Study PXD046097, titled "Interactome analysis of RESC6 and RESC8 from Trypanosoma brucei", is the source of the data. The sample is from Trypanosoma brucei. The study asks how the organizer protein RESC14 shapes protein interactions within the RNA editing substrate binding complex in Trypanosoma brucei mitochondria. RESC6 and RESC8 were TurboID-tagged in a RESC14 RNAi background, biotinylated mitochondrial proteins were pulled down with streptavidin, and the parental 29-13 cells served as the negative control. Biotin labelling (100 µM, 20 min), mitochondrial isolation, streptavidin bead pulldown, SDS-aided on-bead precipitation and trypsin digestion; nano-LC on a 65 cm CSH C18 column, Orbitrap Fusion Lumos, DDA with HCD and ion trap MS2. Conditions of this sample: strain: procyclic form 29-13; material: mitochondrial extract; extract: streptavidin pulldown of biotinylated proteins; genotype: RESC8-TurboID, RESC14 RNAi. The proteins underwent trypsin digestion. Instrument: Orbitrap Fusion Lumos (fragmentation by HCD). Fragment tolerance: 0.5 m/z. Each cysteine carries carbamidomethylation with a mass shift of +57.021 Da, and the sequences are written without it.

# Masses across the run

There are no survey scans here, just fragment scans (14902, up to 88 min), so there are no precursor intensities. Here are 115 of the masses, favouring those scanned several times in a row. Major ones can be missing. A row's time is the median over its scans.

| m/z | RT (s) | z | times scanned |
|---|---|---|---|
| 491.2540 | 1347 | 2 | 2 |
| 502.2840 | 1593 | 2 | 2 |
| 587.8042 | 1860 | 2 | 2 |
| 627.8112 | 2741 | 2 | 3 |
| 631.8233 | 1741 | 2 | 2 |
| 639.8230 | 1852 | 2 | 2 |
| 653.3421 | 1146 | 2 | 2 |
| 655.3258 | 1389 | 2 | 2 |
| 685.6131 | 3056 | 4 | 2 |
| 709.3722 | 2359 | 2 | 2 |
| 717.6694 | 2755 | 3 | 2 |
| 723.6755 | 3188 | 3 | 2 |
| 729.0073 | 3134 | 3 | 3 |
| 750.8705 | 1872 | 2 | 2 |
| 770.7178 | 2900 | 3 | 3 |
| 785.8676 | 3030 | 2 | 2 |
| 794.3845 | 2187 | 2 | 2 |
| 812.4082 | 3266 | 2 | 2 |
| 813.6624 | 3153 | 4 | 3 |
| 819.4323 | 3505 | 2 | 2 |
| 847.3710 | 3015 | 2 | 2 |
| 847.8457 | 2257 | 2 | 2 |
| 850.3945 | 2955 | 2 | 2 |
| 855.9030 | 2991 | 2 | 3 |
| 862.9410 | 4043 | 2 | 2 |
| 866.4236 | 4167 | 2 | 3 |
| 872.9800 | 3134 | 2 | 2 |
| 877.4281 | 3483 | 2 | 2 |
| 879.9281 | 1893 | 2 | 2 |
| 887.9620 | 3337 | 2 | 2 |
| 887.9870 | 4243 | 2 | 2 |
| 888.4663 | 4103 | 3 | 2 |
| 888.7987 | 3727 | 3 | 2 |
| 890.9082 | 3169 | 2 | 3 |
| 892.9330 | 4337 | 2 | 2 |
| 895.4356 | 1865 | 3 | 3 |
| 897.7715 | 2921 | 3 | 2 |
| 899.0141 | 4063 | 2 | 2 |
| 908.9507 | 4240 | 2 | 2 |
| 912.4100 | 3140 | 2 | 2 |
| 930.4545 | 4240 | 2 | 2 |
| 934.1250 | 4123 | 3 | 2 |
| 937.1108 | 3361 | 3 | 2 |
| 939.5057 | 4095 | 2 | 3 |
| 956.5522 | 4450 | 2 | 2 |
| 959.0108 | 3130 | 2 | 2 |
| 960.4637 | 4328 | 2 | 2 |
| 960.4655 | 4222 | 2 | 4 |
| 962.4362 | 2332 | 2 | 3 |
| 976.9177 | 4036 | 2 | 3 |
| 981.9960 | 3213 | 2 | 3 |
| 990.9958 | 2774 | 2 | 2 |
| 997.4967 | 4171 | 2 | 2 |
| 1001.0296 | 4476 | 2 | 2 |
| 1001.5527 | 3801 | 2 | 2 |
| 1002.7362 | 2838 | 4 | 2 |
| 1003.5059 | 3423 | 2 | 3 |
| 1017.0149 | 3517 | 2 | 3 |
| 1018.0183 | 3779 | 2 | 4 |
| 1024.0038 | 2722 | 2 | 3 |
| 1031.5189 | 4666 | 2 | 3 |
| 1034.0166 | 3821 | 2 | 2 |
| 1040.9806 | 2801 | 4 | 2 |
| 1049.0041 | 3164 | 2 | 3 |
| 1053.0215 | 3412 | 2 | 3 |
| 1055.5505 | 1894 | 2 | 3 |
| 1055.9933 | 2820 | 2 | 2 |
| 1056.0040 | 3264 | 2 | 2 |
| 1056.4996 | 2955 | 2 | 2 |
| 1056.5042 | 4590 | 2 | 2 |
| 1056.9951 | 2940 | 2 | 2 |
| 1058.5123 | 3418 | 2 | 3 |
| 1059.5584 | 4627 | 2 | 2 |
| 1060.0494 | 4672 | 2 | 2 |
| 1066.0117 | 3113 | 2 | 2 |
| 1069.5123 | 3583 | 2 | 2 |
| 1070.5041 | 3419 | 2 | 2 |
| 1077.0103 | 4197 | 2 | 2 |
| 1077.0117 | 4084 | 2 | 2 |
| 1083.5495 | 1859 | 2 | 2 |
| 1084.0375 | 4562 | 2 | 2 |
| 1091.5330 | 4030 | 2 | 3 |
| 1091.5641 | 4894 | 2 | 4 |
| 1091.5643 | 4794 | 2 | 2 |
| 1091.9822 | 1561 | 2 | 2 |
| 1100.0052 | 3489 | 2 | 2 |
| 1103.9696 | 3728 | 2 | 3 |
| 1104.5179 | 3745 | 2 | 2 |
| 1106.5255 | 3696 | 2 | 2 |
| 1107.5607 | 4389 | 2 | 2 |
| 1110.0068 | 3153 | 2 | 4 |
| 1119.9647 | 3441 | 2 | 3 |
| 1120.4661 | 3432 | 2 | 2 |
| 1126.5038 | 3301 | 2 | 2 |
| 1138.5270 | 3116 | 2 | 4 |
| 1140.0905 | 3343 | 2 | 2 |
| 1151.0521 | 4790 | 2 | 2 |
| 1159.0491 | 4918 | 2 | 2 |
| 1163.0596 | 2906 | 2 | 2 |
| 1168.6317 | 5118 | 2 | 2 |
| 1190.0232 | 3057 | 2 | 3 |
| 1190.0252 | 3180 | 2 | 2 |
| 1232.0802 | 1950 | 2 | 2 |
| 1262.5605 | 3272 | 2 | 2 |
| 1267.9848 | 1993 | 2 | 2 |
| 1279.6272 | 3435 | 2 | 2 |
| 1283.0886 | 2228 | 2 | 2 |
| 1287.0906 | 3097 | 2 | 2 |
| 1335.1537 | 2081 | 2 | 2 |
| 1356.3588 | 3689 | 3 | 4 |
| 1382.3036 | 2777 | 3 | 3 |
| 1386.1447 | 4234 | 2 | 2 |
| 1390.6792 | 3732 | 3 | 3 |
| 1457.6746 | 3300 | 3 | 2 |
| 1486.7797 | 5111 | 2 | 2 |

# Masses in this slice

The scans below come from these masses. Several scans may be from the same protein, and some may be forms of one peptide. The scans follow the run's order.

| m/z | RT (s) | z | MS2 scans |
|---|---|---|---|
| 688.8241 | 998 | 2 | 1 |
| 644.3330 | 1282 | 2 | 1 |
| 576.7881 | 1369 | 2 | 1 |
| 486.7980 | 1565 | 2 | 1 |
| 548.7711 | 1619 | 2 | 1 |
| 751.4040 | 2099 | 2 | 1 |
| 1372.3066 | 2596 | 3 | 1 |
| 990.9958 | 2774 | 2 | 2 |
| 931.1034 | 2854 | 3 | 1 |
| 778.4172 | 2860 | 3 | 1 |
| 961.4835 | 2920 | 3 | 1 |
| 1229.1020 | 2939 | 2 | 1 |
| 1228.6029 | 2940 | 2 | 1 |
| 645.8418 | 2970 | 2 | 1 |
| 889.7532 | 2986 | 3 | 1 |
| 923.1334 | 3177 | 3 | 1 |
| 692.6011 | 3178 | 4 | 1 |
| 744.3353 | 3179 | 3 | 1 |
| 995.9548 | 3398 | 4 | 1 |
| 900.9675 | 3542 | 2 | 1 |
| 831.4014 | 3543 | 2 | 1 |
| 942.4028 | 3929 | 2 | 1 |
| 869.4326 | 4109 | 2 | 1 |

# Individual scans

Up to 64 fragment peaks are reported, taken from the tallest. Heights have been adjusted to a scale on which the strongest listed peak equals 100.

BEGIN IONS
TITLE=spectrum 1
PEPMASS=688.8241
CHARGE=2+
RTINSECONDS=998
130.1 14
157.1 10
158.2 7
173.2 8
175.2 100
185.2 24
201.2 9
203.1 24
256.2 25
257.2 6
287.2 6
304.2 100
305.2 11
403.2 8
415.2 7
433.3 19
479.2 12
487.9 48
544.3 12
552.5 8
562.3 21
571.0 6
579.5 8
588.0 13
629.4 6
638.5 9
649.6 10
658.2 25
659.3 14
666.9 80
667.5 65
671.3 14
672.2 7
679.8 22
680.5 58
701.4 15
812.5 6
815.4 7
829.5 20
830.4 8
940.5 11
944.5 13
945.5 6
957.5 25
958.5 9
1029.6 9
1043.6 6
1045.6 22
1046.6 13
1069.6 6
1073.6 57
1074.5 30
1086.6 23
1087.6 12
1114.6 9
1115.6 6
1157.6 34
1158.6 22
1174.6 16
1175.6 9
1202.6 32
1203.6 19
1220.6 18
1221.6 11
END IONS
Possible identities: {"TTAEQQREEER": "99%"}
Source protein: Uncharacterized protein (30M24.380, Q586P5)
Fragment matches: 304.2 y2 +ER, 433.3 y3 +E, 562.3 y4 +E, 487.9 y7 2+ +QQR, 552.5 y8 2+ +E, 1174.6 y9 +A, 588.0 y9 2+, 638.5 y10 2+ +T, 203.1 b2 +TT, 403.2 b4 +AE, 815.4 b7 +QQR, 944.5 b8 +E, 1073.6 b9 +E, 1202.6 b10 +E, 157.1 y1-H2O, 287.2 y2-NH3, 415.2 y3-H2O, 544.3 y4-H2O, 701.4 y5-NH3, 829.5 y6-NH3, 957.5 y7-NH3, 1086.6 y8-NH3, 1157.6 y9-NH3, 629.4 y10-H2O 2+, 185.2 b2-H2O, 256.2 b3-H2O, 1045.6 a9, 175.2 y1 or a2, 679.8 precursor-H2O 2+, 830.4 y6-NH3 isotope, 945.5 b8 isotope, 958.5 y7-NH3 isotope, 1074.5 b9 isotope, 1087.6 y8-NH3 isotope, 1158.6 y9-NH3 isotope, 1175.6 y9 isotope, 1203.6 b10 isotope

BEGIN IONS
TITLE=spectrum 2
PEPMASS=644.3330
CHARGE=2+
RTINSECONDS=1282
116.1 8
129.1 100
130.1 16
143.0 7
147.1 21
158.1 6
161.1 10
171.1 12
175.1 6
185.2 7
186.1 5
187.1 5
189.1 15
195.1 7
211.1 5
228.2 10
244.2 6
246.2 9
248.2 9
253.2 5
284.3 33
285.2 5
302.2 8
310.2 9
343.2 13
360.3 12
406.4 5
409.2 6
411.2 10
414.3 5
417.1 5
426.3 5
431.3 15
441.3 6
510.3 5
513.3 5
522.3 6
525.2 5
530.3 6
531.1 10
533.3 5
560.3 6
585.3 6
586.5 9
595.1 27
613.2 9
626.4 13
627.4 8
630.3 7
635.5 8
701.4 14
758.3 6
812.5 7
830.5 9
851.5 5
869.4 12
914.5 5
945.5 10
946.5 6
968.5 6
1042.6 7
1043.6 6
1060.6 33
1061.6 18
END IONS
Possible identities: {"VKDDEGNVANVK": "99%"}
Source protein: Elongation factor G, mitochondrial (Tb10.70.2190, Q38BA0)
Fragment matches: 147.1 y1 +K, 246.2 y2 +V, 360.3 y3 +N, 431.3 y4 +A, 530.3 y5 +V, 701.4 y7 +GN, 830.5 y8 +E, 945.5 y9 +D, 1060.6 y10 +D, 595.1 y11 2+ +K, 228.2 b2 +VK, 343.2 b3 +D, 758.3 b7, 129.1 y1-H2O, 414.3 y4-NH3, 812.5 y8-H2O, 211.1 b2-NH3, 441.3 b4-NH3, 626.4 b6-H2O or y6-H2O, 635.5 precursor-H2O 2+, 946.5 y9 isotope, 1061.6 y10 isotope

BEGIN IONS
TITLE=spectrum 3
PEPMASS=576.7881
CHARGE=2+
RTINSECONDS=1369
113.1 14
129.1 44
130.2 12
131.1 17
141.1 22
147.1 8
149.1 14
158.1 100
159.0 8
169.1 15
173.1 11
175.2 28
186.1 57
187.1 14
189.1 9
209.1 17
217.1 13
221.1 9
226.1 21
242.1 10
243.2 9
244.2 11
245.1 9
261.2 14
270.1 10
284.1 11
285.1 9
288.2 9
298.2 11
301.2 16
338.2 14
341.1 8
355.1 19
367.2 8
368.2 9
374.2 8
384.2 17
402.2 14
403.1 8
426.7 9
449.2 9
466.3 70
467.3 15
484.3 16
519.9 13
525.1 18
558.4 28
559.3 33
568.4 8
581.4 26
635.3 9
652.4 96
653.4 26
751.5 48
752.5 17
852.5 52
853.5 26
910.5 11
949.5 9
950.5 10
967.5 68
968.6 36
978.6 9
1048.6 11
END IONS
Possible identities: {"NADTVADKYR": "99%"}
Source protein: Uncharacterized protein (30M24.380, Q586P5)
Fragment matches: 175.2 y1 +R, 338.2 y2 +Y, 466.3 y3 +K, 581.4 y4 +D, 652.4 y5 +A, 751.5 y6 +V, 852.5 y7 +T, 967.5 y8 +D, 519.9 y9 2+ +A, 186.1 b2 +NA, 301.2 b3 +D, 402.2 b4 +T, 978.6 b9, 635.3 y5-NH3, 949.5 y8-H2O, 169.1 b2-NH3, 284.1 b3-NH3, 384.2 b4-H2O, 158.1 a2, 374.2 a4, 484.3 y8 2+ or b5-NH3, 950.5 y8-NH3 or a9, 467.3 y3 isotope, 653.4 y5 isotope, 752.5 y6 isotope, 853.5 y7 isotope, 968.6 y8 isotope

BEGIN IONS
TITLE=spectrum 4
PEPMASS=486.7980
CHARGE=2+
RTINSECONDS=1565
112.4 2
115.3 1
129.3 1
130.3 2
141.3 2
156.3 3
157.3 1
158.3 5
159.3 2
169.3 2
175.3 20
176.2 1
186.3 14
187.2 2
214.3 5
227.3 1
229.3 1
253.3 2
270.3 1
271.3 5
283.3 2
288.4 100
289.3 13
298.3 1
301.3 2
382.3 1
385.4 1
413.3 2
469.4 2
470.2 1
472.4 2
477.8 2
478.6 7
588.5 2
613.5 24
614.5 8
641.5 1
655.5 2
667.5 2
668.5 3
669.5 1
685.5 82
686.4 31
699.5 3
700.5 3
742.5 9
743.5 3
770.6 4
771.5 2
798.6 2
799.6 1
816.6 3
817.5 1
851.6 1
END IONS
Possible identities: {"MRRLQIR": "45%", "RLAMRAVR": "5%"}
Source protein: Uncharacterized protein (Tb10.6k15.3040, Q38AK3), if the peptide is right
Fragment matches, assuming the first: 175.3 y1 +R, 288.4 y2 +I, 798.6 b6, 158.3 y1-NH3, 770.6 a6, 685.5 y5 or b5, 477.8 precursor-H2O 2+, 799.6 b6 isotope

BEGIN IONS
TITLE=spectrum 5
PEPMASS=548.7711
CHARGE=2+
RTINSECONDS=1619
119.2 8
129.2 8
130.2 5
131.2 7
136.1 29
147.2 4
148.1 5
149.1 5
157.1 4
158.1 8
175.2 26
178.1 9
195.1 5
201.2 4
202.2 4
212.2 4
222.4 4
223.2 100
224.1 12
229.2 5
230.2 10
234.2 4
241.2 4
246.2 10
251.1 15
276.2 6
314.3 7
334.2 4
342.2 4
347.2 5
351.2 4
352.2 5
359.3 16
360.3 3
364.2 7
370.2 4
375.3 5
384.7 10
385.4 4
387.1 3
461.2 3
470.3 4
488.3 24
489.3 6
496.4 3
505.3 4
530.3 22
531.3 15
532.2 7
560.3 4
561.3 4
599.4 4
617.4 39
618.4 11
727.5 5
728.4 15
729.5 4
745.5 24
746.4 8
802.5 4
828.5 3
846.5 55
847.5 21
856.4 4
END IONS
Possible identities: {"SYTQEELAR": "99%"}
Source protein: Transmembrane protein (Tb03.48K5.720, Q582P1)
Fragment matches: 175.2 y1 +R, 246.2 y2 +A, 359.3 y3 +L, 488.3 y4 +E, 617.4 y5 +E, 745.5 y6 +Q, 846.5 y7 +T, 505.3 y8 2+ +Y, 251.1 b2 +SY, 352.2 b3 +T, 157.1 y1-H2O, 158.1 y1-NH3, 229.2 y2-NH3, 342.2 y3-NH3, 470.3 y4-H2O, 599.4 y5-H2O, 727.5 y6-H2O, 728.4 y6-NH3, 828.5 y7-H2O, 334.2 b3-H2O, 223.2 a2, 136.1 Y immonium, 360.3 y3 isotope, 489.3 y4 isotope, 618.4 y5 isotope, 729.5 y6-NH3 isotope, 746.4 y6 isotope, 847.5 y7 isotope

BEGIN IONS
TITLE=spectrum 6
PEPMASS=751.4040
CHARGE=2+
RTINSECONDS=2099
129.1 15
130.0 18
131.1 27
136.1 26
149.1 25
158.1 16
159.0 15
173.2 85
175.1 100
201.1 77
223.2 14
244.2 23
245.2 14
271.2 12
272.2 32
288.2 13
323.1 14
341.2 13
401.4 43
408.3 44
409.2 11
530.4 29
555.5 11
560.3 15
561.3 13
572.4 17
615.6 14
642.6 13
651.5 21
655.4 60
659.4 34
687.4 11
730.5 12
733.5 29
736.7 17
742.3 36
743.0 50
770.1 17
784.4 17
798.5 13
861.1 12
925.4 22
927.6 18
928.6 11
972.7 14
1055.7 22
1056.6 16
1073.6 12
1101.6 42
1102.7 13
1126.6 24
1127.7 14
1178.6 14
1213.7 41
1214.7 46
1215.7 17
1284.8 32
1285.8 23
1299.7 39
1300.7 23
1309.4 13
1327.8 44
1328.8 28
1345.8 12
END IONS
Possible identities: {"SLASAQEREELLR": "99%"}
Source protein: Uncharacterized protein (30M24.380, Q586P5)
Fragment matches: 175.1 y1 +R, 288.2 y2 +L, 401.4 y3 +L, 530.4 y4 +E, 659.4 y5 +E, 408.3 y6 2+ +R, 572.4 y9 2+ +AQE, 651.5 y11 2+ +AS, 201.1 b2 +SL, 272.2 b3 +A, 687.4 b7, 972.7 b9 +RE, 1101.6 b10 +E, 1214.7 b11 +L, 1327.8 b12 +L, 158.1 y1-NH3, 271.2 y2-NH3, 798.5 y6-NH3, 927.6 y7-NH3, 1126.6 y9-NH3, 1213.7 y10-NH3, 1284.8 y11-NH3, 341.2 b4-H2O, 173.2 a2, 244.2 a3, 742.3 precursor-H2O 2+, 928.6 y7-NH3 isotope, 1102.7 b10 isotope, 1127.7 y9-NH3 isotope, 1215.7 b11 isotope, 1285.8 y11-NH3 isotope, 1328.8 b12 isotope

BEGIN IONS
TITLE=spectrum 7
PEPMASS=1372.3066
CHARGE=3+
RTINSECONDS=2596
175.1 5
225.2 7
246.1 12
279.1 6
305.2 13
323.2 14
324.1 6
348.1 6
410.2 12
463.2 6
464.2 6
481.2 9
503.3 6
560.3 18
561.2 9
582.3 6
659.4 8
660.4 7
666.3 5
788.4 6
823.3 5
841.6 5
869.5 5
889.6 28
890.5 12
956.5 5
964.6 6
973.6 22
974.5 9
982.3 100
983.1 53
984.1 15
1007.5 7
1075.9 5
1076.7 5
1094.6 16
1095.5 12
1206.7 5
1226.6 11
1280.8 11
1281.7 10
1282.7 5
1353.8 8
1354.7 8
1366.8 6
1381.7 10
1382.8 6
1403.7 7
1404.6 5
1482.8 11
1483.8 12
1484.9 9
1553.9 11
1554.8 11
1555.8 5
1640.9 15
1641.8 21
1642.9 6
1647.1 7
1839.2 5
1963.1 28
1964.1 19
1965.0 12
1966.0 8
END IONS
Possible identities: none found

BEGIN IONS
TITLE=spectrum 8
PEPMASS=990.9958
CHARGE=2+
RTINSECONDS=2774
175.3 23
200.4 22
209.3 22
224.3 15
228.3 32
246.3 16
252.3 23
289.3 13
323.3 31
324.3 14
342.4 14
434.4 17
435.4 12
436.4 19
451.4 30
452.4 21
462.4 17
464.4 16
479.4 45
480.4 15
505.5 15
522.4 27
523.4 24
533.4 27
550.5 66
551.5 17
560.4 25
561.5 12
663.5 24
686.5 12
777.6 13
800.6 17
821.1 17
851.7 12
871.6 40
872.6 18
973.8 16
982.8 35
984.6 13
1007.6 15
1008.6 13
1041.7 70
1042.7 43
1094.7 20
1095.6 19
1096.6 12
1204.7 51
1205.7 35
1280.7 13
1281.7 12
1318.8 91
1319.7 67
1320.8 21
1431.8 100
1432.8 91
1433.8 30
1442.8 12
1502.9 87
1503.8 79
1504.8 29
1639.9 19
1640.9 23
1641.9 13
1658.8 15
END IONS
Possible identities: {"NLNHALNYGIANYAYNR": "99%"}
Source protein: Uncharacterized protein (30M24.380, Q586P5)
Fragment matches: 175.3 y1 +R, 289.3 y2 +N, 452.4 y3 +Y, 523.4 y4 +A, 686.5 y5 +Y, 800.6 y6 +N, 871.6 y7 +A, 984.6 y8 +I, 1041.7 y9 +G, 1204.7 y10 +Y, 1318.8 y11 +N, 1431.8 y12 +L, 1502.9 y13 +A, 1639.9 y14 +H, 228.3 b2 +NL, 342.4 b3 +N, 479.4 b4 +H, 550.5 b5 +A, 663.5 b6 +L, 777.6 b7 +N, 434.4 y3-H2O, 505.5 y4-H2O, 462.4 b4-NH3, 533.4 b5-NH3, 200.4 a2, 451.4 a4, 522.4 a5, 480.4 b4 isotope, 551.5 b5 isotope, 872.6 y7 isotope, 1042.7 y9 isotope, 1205.7 y10 isotope, 1319.7 y11 isotope, 1432.8 y12 isotope, 1503.8 y13 isotope, 1640.9 y14 isotope

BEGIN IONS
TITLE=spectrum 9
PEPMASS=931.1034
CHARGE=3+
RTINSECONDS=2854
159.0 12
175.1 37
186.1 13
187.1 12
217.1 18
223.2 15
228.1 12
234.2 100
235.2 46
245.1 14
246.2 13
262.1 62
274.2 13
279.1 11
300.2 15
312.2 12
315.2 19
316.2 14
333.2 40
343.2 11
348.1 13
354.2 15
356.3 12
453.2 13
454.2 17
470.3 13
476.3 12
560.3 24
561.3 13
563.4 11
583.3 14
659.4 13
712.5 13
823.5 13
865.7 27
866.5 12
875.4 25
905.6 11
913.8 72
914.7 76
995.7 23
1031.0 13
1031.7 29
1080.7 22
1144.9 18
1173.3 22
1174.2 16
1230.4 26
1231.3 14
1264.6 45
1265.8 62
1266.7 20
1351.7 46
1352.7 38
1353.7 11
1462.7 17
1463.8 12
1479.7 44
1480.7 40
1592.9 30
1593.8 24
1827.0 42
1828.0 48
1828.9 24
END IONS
Possible identities: {"NFANGGAVAYPHIQSPYEYEEAAHR": "99%"}
Source protein: Uncharacterized protein (30M24.380, Q586P5)
Fragment matches: 175.1 y1 +R, 312.2 y2 +H, 454.2 y4 +AA, 583.3 y5 +E, 875.4 y7 +YE, 1264.6 y10 +PYE, 1351.7 y11 +S, 1479.7 y12 +Q, 1592.9 y13 +I, 865.7 y14 2+ +H, 1827.0 y15 +P, 913.8 y15 2+, 995.7 y16 2+ +Y, 1031.0 y17 2+ +A, 1080.7 y18 2+ +V, 1144.9 y20 2+ +GA, 1173.3 y21 2+ +G, 1230.4 y22 2+ +N, 1265.8 y23 2+ +A, 262.1 b2 +NF, 333.2 b3 +A, 1462.7 y12-NH3, 245.1 b2-NH3, 315.2 b3-H2O, 234.2 a2, 476.3 a5, 712.5 y6 or b14-NH3 2+, 1352.7 y11 isotope, 1463.8 y12-NH3 isotope, 1480.7 y12 isotope, 1593.8 y13 isotope, 1828.0 y15 isotope

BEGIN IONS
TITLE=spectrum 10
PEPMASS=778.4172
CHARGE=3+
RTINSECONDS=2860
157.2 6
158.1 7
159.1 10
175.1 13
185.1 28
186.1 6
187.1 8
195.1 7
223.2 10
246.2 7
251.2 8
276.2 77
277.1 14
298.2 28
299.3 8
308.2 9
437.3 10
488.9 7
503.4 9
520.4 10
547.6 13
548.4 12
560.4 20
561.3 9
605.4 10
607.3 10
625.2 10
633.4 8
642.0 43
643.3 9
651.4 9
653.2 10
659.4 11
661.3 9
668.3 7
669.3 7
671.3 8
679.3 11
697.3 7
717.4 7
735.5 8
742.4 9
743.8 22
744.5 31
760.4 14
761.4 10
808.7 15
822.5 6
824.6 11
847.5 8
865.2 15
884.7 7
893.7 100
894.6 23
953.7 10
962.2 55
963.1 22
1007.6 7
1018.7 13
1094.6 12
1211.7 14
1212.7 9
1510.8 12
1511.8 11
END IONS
Possible identities: {"LALLHGLEPVANETAQERDTR": "99%"}
Source protein: Uncharacterized protein (30M24.380, Q586P5)
Fragment matches: 175.1 y1 +R, 276.2 y2 +T, 488.9 y8 2+, 743.8 y13 2+, 808.7 y14 2+ +E, 865.2 y15 2+ +L, 893.7 y16 2+ +G, 962.2 y17 2+ +H, 642.0 y17 3+, 1018.7 y18 2+ +L, 717.4 y19 3+ +L, 185.1 b2 +LA, 298.2 b3 +L, 605.4 b6 +LHG, 847.5 b8 +LE, 158.1 y1-NH3, 659.4 y5-NH3, 884.7 y16-H2O 2+, 1211.7 b12-NH3, 679.3 b13 2+ or y18 3+, 1212.7 b12-NH3 isotope

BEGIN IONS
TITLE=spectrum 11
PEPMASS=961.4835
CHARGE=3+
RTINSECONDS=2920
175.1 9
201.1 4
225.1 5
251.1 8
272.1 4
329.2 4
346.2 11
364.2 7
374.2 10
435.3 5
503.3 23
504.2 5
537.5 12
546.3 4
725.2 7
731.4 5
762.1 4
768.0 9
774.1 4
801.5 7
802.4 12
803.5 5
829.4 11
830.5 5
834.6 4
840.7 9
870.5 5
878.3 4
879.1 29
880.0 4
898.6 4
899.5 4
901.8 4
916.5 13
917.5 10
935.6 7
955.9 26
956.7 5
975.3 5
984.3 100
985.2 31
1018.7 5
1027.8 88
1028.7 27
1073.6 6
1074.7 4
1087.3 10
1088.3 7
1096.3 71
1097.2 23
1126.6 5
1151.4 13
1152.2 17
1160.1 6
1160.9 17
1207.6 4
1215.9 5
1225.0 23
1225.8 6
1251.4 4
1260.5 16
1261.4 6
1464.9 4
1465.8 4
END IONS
Possible identities: {"YSIAEQHSPLPLTTGVDRDALDEAQR": "99%"}
Source protein: Uncharacterized protein (30M24.380, Q586P5)
Fragment matches: 175.1 y1 +R, 374.2 y3 +AQ, 503.3 y4 +E, 731.4 y6 +LD, 802.4 y7 +A, 917.5 y8 +D, 1073.6 y9 +R, 537.5 y9 2+, 879.1 y16 2+, 935.6 y17 2+ +L, 984.3 y18 2+ +P, 1027.8 y19 2+ +S, 1096.3 y20 2+ +H, 1160.1 y21 2+ +Q, 1225.0 y22 2+ +E, 1260.5 y23 2+ +A, 840.7 y23 3+, 251.1 b2 +YS, 364.2 b3 +I, 435.3 b4 +A, 829.4 b7 +EQH, 916.5 b8 +S, 1126.6 b10 +PL, 1018.7 y19-H2O 2+, 1087.3 y20-H2O 2+, 346.2 b3-H2O, 546.3 b5-H2O, 801.5 a7, 768.0 y21-H2O 3+ or y21-NH3 3+, 955.9 precursor-H2O 3+, 504.2 y4 isotope, 803.5 y7 isotope, 1074.7 y9 isotope

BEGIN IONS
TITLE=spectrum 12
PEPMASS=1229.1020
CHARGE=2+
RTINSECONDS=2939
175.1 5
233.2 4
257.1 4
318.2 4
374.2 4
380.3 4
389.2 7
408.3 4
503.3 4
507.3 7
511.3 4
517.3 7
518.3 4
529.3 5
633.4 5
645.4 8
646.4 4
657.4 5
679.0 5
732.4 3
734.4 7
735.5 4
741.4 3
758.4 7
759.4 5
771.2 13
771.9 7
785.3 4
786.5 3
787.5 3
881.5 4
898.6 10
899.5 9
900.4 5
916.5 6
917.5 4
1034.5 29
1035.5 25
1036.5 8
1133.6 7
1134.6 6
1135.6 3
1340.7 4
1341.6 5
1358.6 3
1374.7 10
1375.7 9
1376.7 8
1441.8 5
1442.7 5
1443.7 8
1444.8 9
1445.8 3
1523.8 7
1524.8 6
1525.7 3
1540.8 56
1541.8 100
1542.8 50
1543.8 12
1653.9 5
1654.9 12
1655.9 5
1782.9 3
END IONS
Possible identities: {"GTPYGAQQLPPNVVPSSMEEAQR as its M+1 isotope": "65%", "GTPYGAQQLPPN(deam)VVPSSMEEAQR": "15%"}
Source protein: Uncharacterized protein (30M24.380, Q586P5), if the peptide is right
Fragment matches, assuming the first: 175.1 y1 +R, 374.2 y3 +AQ, 503.3 y4 +E, 1034.5 y9, 1133.6 y10 +V, 1443.7 y13 +PNV, 1540.8 y14 +P, 771.2 y14 2+, 1653.9 y15 +L, 916.5 b9, 1523.8 y14-NH3, 529.3 b6-H2O, 657.4 b7-H2O, 785.3 b8-H2O, 898.6 b9-H2O, 917.5 b9 isotope, 1134.6 y10 isotope, 1444.8 y13 isotope, 1524.8 y14-NH3 isotope

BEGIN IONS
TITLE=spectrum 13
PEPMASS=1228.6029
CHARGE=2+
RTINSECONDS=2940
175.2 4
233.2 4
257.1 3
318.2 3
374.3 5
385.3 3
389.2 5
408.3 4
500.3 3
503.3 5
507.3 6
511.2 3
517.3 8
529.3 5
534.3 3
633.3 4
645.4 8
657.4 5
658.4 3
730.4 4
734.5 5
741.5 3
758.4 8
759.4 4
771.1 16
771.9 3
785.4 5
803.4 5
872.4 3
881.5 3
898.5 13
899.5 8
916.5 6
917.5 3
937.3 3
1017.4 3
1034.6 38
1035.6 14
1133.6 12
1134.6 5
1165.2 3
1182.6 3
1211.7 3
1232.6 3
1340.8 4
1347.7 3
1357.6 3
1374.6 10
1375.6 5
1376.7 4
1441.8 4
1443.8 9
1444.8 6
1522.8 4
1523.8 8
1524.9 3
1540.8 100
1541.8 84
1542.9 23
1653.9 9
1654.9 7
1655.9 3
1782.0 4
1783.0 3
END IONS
Possible identities: {"GTPYGAQQLPPNVVPSSMEEAQR": "99%"}
Source protein: Uncharacterized protein (30M24.380, Q586P5)
Fragment matches: 175.2 y1 +R, 374.3 y3 +AQ, 503.3 y4 +E, 1034.6 y9, 1133.6 y10 +V, 1232.6 y11 +V, 1443.8 y13 +PN, 1540.8 y14 +P, 771.1 y14 2+, 1653.9 y15 +L, 1782.0 y16 +Q, 803.4 b8, 916.5 b9 +L, 1017.4 y9-NH3, 1522.8 y14-H2O, 1523.8 y14-NH3, 529.3 b6-H2O, 657.4 b7-H2O, 785.4 b8-H2O, 898.5 b9-H2O, 917.5 b9 isotope, 1035.6 y9 isotope, 1134.6 y10 isotope, 1444.8 y13 isotope, 1524.9 y14-NH3 isotope, 1541.8 y14 isotope, 1654.9 y15 isotope, 1783.0 y16 isotope

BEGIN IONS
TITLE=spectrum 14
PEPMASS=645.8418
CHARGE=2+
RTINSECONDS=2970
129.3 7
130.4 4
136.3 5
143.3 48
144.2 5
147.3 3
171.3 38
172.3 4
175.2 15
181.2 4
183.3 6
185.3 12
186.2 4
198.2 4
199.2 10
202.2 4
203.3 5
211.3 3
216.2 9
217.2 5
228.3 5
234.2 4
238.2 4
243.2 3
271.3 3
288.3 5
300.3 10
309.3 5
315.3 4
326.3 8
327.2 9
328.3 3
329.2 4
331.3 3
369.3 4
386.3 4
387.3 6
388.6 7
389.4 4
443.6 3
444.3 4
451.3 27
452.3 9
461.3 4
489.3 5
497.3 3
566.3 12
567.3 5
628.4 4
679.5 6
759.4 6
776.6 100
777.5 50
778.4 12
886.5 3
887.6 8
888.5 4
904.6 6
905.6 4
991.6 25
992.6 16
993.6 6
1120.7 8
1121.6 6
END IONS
Possible identities: {"GLESQPIDYLR": "99%"}
Source protein: Transmembrane protein (Tb03.48K5.720, Q582P1)
Fragment matches: 175.2 y1 +R, 288.3 y2 +L, 451.3 y3 +Y, 566.3 y4 +D, 679.5 y5 +I, 776.6 y6 +P, 904.6 y7 +Q, 991.6 y8 +S, 1120.7 y9 +E, 171.3 b2 +GL, 300.3 b3 +E, 387.3 b4 +S, 271.3 y2-NH3, 759.4 y6-NH3, 886.5 y7-H2O, 887.6 y7-NH3, 369.3 b4-H2O, 497.3 b5-H2O, 143.3 a2, 136.3 Y immonium, 452.3 y3 isotope, 567.3 y4 isotope, 777.5 y6 isotope, 888.5 y7-NH3 isotope, 905.6 y7 isotope, 992.6 y8 isotope, 1121.6 y9 isotope

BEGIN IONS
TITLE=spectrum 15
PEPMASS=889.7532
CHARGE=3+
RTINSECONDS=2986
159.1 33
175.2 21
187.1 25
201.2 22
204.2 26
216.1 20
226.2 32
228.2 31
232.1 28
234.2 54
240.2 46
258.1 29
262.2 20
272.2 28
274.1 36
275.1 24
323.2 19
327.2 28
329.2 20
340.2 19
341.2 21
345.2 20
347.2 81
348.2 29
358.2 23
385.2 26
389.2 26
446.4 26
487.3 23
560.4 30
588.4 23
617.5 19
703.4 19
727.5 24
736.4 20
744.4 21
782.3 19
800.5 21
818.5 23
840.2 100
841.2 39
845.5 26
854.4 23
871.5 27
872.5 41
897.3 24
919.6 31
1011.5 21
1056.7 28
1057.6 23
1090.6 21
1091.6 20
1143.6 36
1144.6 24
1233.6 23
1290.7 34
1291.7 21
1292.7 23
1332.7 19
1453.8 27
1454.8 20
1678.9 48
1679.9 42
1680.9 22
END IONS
Possible identities: {"GSICADGTINPQYFSHTDDAAVLSK": "99%"}
Source protein: Choline dehydrogenase, putative (Tb10.70.7840, Q38CJ1)
Fragment matches: 234.2 y2 +SK, 347.2 y3 +L, 446.4 y4 +V, 588.4 y6 +AA, 703.4 y7 +D, 818.5 y8 +D, 919.6 y9 +T, 1056.7 y10 +H, 1143.6 y11 +S, 1290.7 y12 +F, 1453.8 y13 +Y, 727.5 y13 2+, 1678.9 y15 +PQ, 840.2 y15 2+, 560.4 y15 3+, 897.3 y16 2+ +N, 258.1 b3 +GSI, 216.1 y2-H2O, 329.2 y3-H2O, 800.5 y8-H2O, 240.2 b3-H2O, 744.4 b8-H2O, 1057.6 y10 isotope, 1144.6 y11 isotope, 1291.7 y12 isotope, 1454.8 y13 isotope, 1679.9 y15 isotope

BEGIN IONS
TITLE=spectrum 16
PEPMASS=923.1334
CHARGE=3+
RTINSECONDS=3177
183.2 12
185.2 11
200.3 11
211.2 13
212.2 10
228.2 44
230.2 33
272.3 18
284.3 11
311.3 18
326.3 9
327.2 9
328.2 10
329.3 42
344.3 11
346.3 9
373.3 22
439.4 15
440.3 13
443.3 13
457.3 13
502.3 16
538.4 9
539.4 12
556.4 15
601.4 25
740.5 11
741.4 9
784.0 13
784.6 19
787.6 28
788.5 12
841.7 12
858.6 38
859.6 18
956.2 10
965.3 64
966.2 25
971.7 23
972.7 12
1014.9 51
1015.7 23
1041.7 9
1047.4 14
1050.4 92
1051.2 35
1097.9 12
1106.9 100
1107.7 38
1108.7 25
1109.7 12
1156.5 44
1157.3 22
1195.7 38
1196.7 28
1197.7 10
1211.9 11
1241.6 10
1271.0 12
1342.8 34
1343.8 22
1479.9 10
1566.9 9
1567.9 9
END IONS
Possible identities: {"LNTQVIAVSCDSHFSHLAWVETPR": "99%"}
Source protein: thioredoxin-dependent peroxiredoxin (Tb08.26N11.460, D6XKT6)
Fragment matches: 272.3 y2 +PR, 373.3 y3 +T, 502.3 y4 +E, 601.4 y5 +V, 787.6 y6 +W, 858.6 y7 +A, 971.7 y8 +L, 1108.7 y9 +H, 1195.7 y10 +S, 1342.8 y11 +F, 1479.9 y12 +H, 1566.9 y13 +S, 784.0 y13 2+, 841.7 y14 2+ +D, 965.3 y16 2+ +SC, 1014.9 y17 2+ +V, 1050.4 y18 2+ +A, 1106.9 y19 2+ +I, 1156.5 y20 2+ +V, 1271.0 y22 2+ +TQ, 228.2 b2 +LN, 329.3 b3 +T, 457.3 b4 +Q, 556.4 b5 +V, 740.5 b7 +IA, 211.2 b2-NH3, 311.3 b3-H2O, 439.4 b4-H2O, 538.4 b5-H2O, 539.4 b5-NH3, 200.3 a2, 788.5 y6 isotope, 859.6 y7 isotope, 972.7 y8 isotope, 1109.7 y9 isotope, 1196.7 y10 isotope, 1343.8 y11 isotope, 1567.9 y13 isotope

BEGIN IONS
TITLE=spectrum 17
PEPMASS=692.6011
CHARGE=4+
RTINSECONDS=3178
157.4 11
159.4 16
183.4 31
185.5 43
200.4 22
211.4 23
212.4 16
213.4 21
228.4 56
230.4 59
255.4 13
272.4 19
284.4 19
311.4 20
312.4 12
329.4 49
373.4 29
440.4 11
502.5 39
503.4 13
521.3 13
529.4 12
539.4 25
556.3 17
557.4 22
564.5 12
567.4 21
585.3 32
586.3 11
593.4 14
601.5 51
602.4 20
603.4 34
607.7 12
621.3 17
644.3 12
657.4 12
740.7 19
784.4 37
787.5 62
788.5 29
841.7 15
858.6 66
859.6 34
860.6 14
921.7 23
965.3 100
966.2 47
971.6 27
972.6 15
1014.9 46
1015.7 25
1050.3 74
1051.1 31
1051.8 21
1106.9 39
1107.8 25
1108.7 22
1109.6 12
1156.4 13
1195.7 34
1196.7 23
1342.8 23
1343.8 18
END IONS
The same neutral mass as scan 16, in a different charge state and at about the same time. Recurring here: scan 16's y10, y11, y14 2+, y16 2+, y17 2+, y18 2+, y19 2+ and y20 2+.
Possible identities: {"LNTQVIAVSCDSHFSHLAWVETPR": "99%"}
Source protein: thioredoxin-dependent peroxiredoxin (Tb08.26N11.460, D6XKT6)
Fragment matches: 272.4 y2 +PR, 373.4 y3 +T, 502.5 y4 +E, 601.5 y5 +V, 787.5 y6 +W, 858.6 y7 +A, 971.6 y8 +L, 1195.7 y10 +SH, 1342.8 y11 +F, 740.7 y12 2+ +H, 841.7 y14 2+ +DS, 921.7 y15 2+ +C, 965.3 y16 2+ +S, 1014.9 y17 2+ +V, 1050.3 y18 2+ +A, 1106.9 y19 2+ +I, 1156.4 y20 2+ +V, 228.4 b2 +LN, 329.4 b3 +T, 556.3 b5 +QV, 255.4 y2-NH3, 311.4 b3-H2O, 440.4 b4-NH3, 539.4 b5-NH3, 159.4 W immonium, 503.4 y4 isotope, 602.4 y5 isotope, 788.5 y6 isotope, 859.6 y7 isotope, 972.6 y8 isotope, 1196.7 y10 isotope, 1343.8 y11 isotope

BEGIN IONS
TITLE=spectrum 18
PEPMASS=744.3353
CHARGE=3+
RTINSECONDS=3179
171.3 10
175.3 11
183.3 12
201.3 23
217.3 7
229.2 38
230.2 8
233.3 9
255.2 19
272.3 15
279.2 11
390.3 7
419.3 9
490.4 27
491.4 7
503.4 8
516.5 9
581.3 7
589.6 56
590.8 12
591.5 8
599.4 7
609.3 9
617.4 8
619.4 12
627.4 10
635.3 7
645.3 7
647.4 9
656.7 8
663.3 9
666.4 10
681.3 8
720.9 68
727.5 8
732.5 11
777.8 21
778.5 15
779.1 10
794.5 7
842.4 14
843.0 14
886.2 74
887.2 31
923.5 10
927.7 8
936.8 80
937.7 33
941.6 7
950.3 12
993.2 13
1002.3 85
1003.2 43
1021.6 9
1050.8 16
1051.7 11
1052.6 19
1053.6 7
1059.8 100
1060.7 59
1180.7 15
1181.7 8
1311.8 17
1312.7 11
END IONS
Possible identities: {"IDMTSEDFDRCELEAFPR": "99%"}
Source protein: Uncharacterized protein (30M24.380, Q586P5)
Fragment matches: 175.3 y1 +R, 272.3 y2 +P, 419.3 y3 +F, 490.4 y4 +A, 619.4 y5 +E, 732.5 y6 +L, 1021.6 y8 +CE, 589.6 y9 2+ +R, 777.8 y12 2+ +DFD, 842.4 y13 2+ +E, 886.2 y14 2+ +S, 936.8 y15 2+ +T, 1002.3 y16 2+ +M, 1059.8 y17 2+ +D, 229.2 b2 +ID, 255.2 y2-NH3, 927.7 y15-H2O 2+, 993.2 y16-H2O 2+, 201.3 a2, 491.4 y4 isotope

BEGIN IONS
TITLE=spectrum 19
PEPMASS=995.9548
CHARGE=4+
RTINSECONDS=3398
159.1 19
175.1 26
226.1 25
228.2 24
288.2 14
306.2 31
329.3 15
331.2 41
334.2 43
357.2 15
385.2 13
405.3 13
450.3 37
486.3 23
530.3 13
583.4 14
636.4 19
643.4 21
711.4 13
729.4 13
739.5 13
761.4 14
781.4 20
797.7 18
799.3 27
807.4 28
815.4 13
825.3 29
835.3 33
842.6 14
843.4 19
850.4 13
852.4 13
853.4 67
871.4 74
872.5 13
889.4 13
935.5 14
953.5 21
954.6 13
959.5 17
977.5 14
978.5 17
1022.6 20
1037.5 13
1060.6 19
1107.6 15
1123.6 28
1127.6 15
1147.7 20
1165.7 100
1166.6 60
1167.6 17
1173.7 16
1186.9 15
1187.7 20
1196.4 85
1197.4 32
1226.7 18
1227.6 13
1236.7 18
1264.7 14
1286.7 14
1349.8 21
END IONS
Possible identities: {"FWAPQMEWGIENTPSQEQYQEHVPDTTDADFRK": "90%"}
Source protein: Uncharacterized protein (Tb09.211.2430, Q38DR3)
Fragment matches: 450.3 y3 +FRK, 636.4 y5 +AD, 852.4 y7 +TD, 953.5 y8 +T, 1165.7 y10 +PD, 583.4 y10 2+, 1264.7 y11 +V, 1147.7 y19 2+, 1196.4 y20 2+ +P, 334.2 b2 +FW, 405.3 b3 +A, 761.4 b6 +PQM, 935.5 y8-H2O, 306.2 a2, 159.1 W immonium, 954.6 y8 isotope, 1166.6 y10 isotope

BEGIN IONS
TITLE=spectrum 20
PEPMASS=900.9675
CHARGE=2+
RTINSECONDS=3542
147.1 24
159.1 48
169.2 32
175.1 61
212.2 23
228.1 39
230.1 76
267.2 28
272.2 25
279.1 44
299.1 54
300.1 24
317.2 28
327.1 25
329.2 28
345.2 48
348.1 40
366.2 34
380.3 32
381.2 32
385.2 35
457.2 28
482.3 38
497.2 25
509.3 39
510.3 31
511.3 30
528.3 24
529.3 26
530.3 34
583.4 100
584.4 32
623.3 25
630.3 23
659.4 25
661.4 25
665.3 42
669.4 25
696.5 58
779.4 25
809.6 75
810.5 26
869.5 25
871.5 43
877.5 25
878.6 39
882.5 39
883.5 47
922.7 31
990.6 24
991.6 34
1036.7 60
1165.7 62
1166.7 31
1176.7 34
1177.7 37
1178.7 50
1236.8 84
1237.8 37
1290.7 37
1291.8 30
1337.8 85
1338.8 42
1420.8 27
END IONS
Possible identities: {"NDSFTAENLLITHGLR": "99%"}
Source protein: Uncharacterized protein (30M24.380, Q586P5)
Fragment matches: 175.1 y1 +R, 345.2 y3 +GL, 482.3 y4 +H, 583.4 y5 +T, 696.5 y6 +I, 809.6 y7 +L, 922.7 y8 +L, 1036.7 y9 +N, 1165.7 y10 +E, 1236.8 y11 +A, 1337.8 y12 +T, 669.4 y12 2+, 230.1 b2 +ND, 317.2 b3 +S, 212.2 b2-H2O, 299.1 b3-H2O, 584.4 y5 isotope, 810.5 y7 isotope, 1166.7 y10 isotope, 1237.8 y11 isotope, 1338.8 y12 isotope

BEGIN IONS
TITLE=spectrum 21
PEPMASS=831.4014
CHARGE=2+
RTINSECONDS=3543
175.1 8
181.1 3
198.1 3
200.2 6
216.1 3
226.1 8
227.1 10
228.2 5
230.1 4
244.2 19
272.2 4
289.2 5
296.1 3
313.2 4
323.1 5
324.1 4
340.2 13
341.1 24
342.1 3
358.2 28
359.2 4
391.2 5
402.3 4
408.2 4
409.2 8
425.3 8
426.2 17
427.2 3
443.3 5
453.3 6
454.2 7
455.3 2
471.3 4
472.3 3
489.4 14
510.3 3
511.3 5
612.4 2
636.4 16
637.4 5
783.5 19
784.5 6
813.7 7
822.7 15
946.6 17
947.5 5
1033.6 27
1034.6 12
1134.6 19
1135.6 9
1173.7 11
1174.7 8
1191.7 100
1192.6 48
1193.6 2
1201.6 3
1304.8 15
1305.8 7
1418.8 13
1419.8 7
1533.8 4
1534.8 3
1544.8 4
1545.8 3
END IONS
Possible identities: {"QDNIGTSYFFSLNR": "99%"}
Source protein: Uncharacterized protein (30M24.380, Q586P5)
Fragment matches: 175.1 y1 +R, 289.2 y2 +N, 402.3 y3 +L, 489.4 y4 +S, 636.4 y5 +F, 783.5 y6 +F, 946.6 y7 +Y, 1033.6 y8 +S, 1134.6 y9 +T, 1191.7 y10 +G, 1304.8 y11 +I, 1418.8 y12 +N, 1533.8 y13 +D, 244.2 b2 +QD, 358.2 b3 +N, 471.3 b4 +I, 272.2 y2-NH3, 226.1 b2-H2O, 227.1 b2-NH3, 340.2 b3-H2O, 341.1 b3-NH3, 453.3 b4-H2O, 454.2 b4-NH3, 510.3 b5-H2O, 511.3 b5-NH3, 612.4 b6-NH3, 216.1 a2, 443.3 a4, 1173.7 b10 or y10-H2O, 822.7 precursor-H2O 2+, 359.2 b3 isotope, 455.3 b4-NH3 isotope, 637.4 y5 isotope, 784.5 y6 isotope, 947.5 y7 isotope, 1034.6 y8 isotope, 1135.6 y9 isotope, 1192.6 y10 isotope, 1305.8 y11 isotope, 1419.8 y12 isotope, 1534.8 y13 isotope

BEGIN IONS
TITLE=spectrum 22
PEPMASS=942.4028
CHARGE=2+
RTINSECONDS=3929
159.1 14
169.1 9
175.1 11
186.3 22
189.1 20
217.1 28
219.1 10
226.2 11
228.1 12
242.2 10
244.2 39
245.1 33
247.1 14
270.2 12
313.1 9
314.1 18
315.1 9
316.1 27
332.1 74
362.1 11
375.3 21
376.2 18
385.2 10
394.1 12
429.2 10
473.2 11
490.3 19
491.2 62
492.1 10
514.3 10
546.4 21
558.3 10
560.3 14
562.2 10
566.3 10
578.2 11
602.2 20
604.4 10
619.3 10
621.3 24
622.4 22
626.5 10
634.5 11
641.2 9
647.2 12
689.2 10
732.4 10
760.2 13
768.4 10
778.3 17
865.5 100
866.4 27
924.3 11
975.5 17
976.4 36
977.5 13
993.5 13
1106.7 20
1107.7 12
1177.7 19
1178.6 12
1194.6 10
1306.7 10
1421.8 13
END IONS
Possible identities: {"SEDMDEALQPFMDMPK": "99%"}
Source protein: Uncharacterized protein (Tb09.211.2430, Q38DR3)
Fragment matches: 244.2 y2 +PK, 375.3 y3 +M, 490.3 y4 +D, 621.3 y5 +M, 768.4 y6 +F, 865.5 y7 +P, 993.5 y8 +Q, 1106.7 y9 +L, 1177.7 y10 +A, 1306.7 y11 +E, 1421.8 y12 +D, 217.1 b2 +SE, 332.1 b3 +D, 578.2 b5 +MD, 778.3 b7 +EA, 226.2 y2-H2O, 975.5 y8-H2O, 976.4 y8-NH3, 314.1 b3-H2O, 560.3 b5-H2O, 689.2 b6-H2O, 760.2 b7-H2O, 189.1 a2, 866.4 y7 isotope, 977.5 y8-NH3 isotope, 1107.7 y9 isotope, 1178.6 y10 isotope

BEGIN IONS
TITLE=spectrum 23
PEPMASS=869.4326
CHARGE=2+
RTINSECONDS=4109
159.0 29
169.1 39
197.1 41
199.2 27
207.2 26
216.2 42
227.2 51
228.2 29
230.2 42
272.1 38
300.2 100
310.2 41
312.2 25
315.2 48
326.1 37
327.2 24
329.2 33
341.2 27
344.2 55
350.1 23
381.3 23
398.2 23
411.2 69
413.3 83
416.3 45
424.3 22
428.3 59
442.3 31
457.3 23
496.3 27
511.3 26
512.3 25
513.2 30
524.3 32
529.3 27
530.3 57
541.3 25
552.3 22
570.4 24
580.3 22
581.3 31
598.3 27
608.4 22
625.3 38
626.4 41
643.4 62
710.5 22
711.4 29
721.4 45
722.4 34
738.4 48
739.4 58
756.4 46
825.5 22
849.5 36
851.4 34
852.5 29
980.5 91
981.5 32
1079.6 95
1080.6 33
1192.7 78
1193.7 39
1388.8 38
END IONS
Possible identities: {"AYDPVLVMQQMGVMR": "90%"}
Source protein: Transmembrane protein (Tb03.48K5.720, Q582P1)
Fragment matches: 721.4 y6, 849.5 y7 +Q, 980.5 y8 +M, 1079.6 y9 +V, 1192.7 y10 +L, 1388.8 y12 +PV, 350.1 b3 +AYD, 529.3 b5-NH3, 207.2 a2, 981.5 y8 isotope, 1080.6 y9 isotope, 1193.7 y10 isotope

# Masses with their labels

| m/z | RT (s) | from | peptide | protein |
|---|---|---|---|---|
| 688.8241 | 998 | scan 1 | TTAEQQREEER | 30M24.380 |
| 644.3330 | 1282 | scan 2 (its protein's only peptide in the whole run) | VKDDEGNVANVK | Elongation factor G, mitochondrial (Q38BA0) (rests on one peptide) |
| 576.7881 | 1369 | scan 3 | NADTVADKYR | 30M24.380 |
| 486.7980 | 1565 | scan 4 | MRRLQIR (only a guess) | Uncharacterized protein (Q38AK3), if the peptide is right |
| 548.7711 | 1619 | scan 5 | SYTQEELAR | Tb03.48K5.720 |
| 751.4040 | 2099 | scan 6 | SLASAQEREELLR | 30M24.380 |
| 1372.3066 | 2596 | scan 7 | unknown | - |
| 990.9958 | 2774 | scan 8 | NLNHALNYGIANYAYNR | 30M24.380 |
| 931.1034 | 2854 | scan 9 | NFANGGAVAYPHIQSPYEYEEAAHR | 30M24.380 |
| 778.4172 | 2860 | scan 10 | LALLHGLEPVANETAQERDTR | 30M24.380 |
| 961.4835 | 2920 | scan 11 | YSIAEQHSPLPLTTGVDRDALDEAQR | 30M24.380 |
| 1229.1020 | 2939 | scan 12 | GTPYGAQQLPPNVVPSSMEEAQR as its M+1 isotope (uncertain) | 30M24.380, if the peptide is right |
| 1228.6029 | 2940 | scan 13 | GTPYGAQQLPPNVVPSSMEEAQR | 30M24.380 |
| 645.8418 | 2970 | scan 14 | GLESQPIDYLR | Tb03.48K5.720 |
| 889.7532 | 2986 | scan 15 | GSICADGTINPQYFSHTDDAAVLSK | Choline dehydrogenase, putative (Q38CJ1) |
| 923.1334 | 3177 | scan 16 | LNTQVIAVSCDSHFSHLAWVETPR | Tb08.26N11.460 |
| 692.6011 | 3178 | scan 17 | LNTQVIAVSCDSHFSHLAWVETPR | Tb08.26N11.460 |
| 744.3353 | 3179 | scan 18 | IDMTSEDFDRCELEAFPR | 30M24.380 |
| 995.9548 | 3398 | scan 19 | FWAPQMEWGIENTPSQEQYQEHVPDTTDADFRK | Uncharacterized protein (Q38DR3) |
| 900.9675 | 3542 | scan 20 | NDSFTAENLLITHGLR | 30M24.380 |
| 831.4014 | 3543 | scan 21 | QDNIGTSYFFSLNR | 30M24.380 |
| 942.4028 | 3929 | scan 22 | SEDMDEALQPFMDMPK | Uncharacterized protein (Q38DR3) |
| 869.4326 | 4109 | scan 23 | AYDPVLVMQQMGVMR | Tb03.48K5.720 |

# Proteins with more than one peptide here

- Scans 1, 3, 6, 8, 9, 10, 11, 13, 18, 20 and 21: 11 peptides of Uncharacterized protein (30M24.380, Q586P5). These scans cover residues 111-135, 159-171, 215-240, 247-262, 294-316, 365-375, 547-567, 807-841, 991-1000 and 1064-1077 of its 1181 residues. Scan 12 may belong here too.
- Scans 5, 14 and 23: 3 peptides of Transmembrane protein (Tb03.48K5.720, Q582P1). These scans cover residues 245-264 and 279-293 of its 474 residues.
- Scans 19 and 22: 2 peptides of Uncharacterized protein (Tb09.211.2430, Q38DR3). These scans cover residues 68-83 and 502-534 of its 602 residues.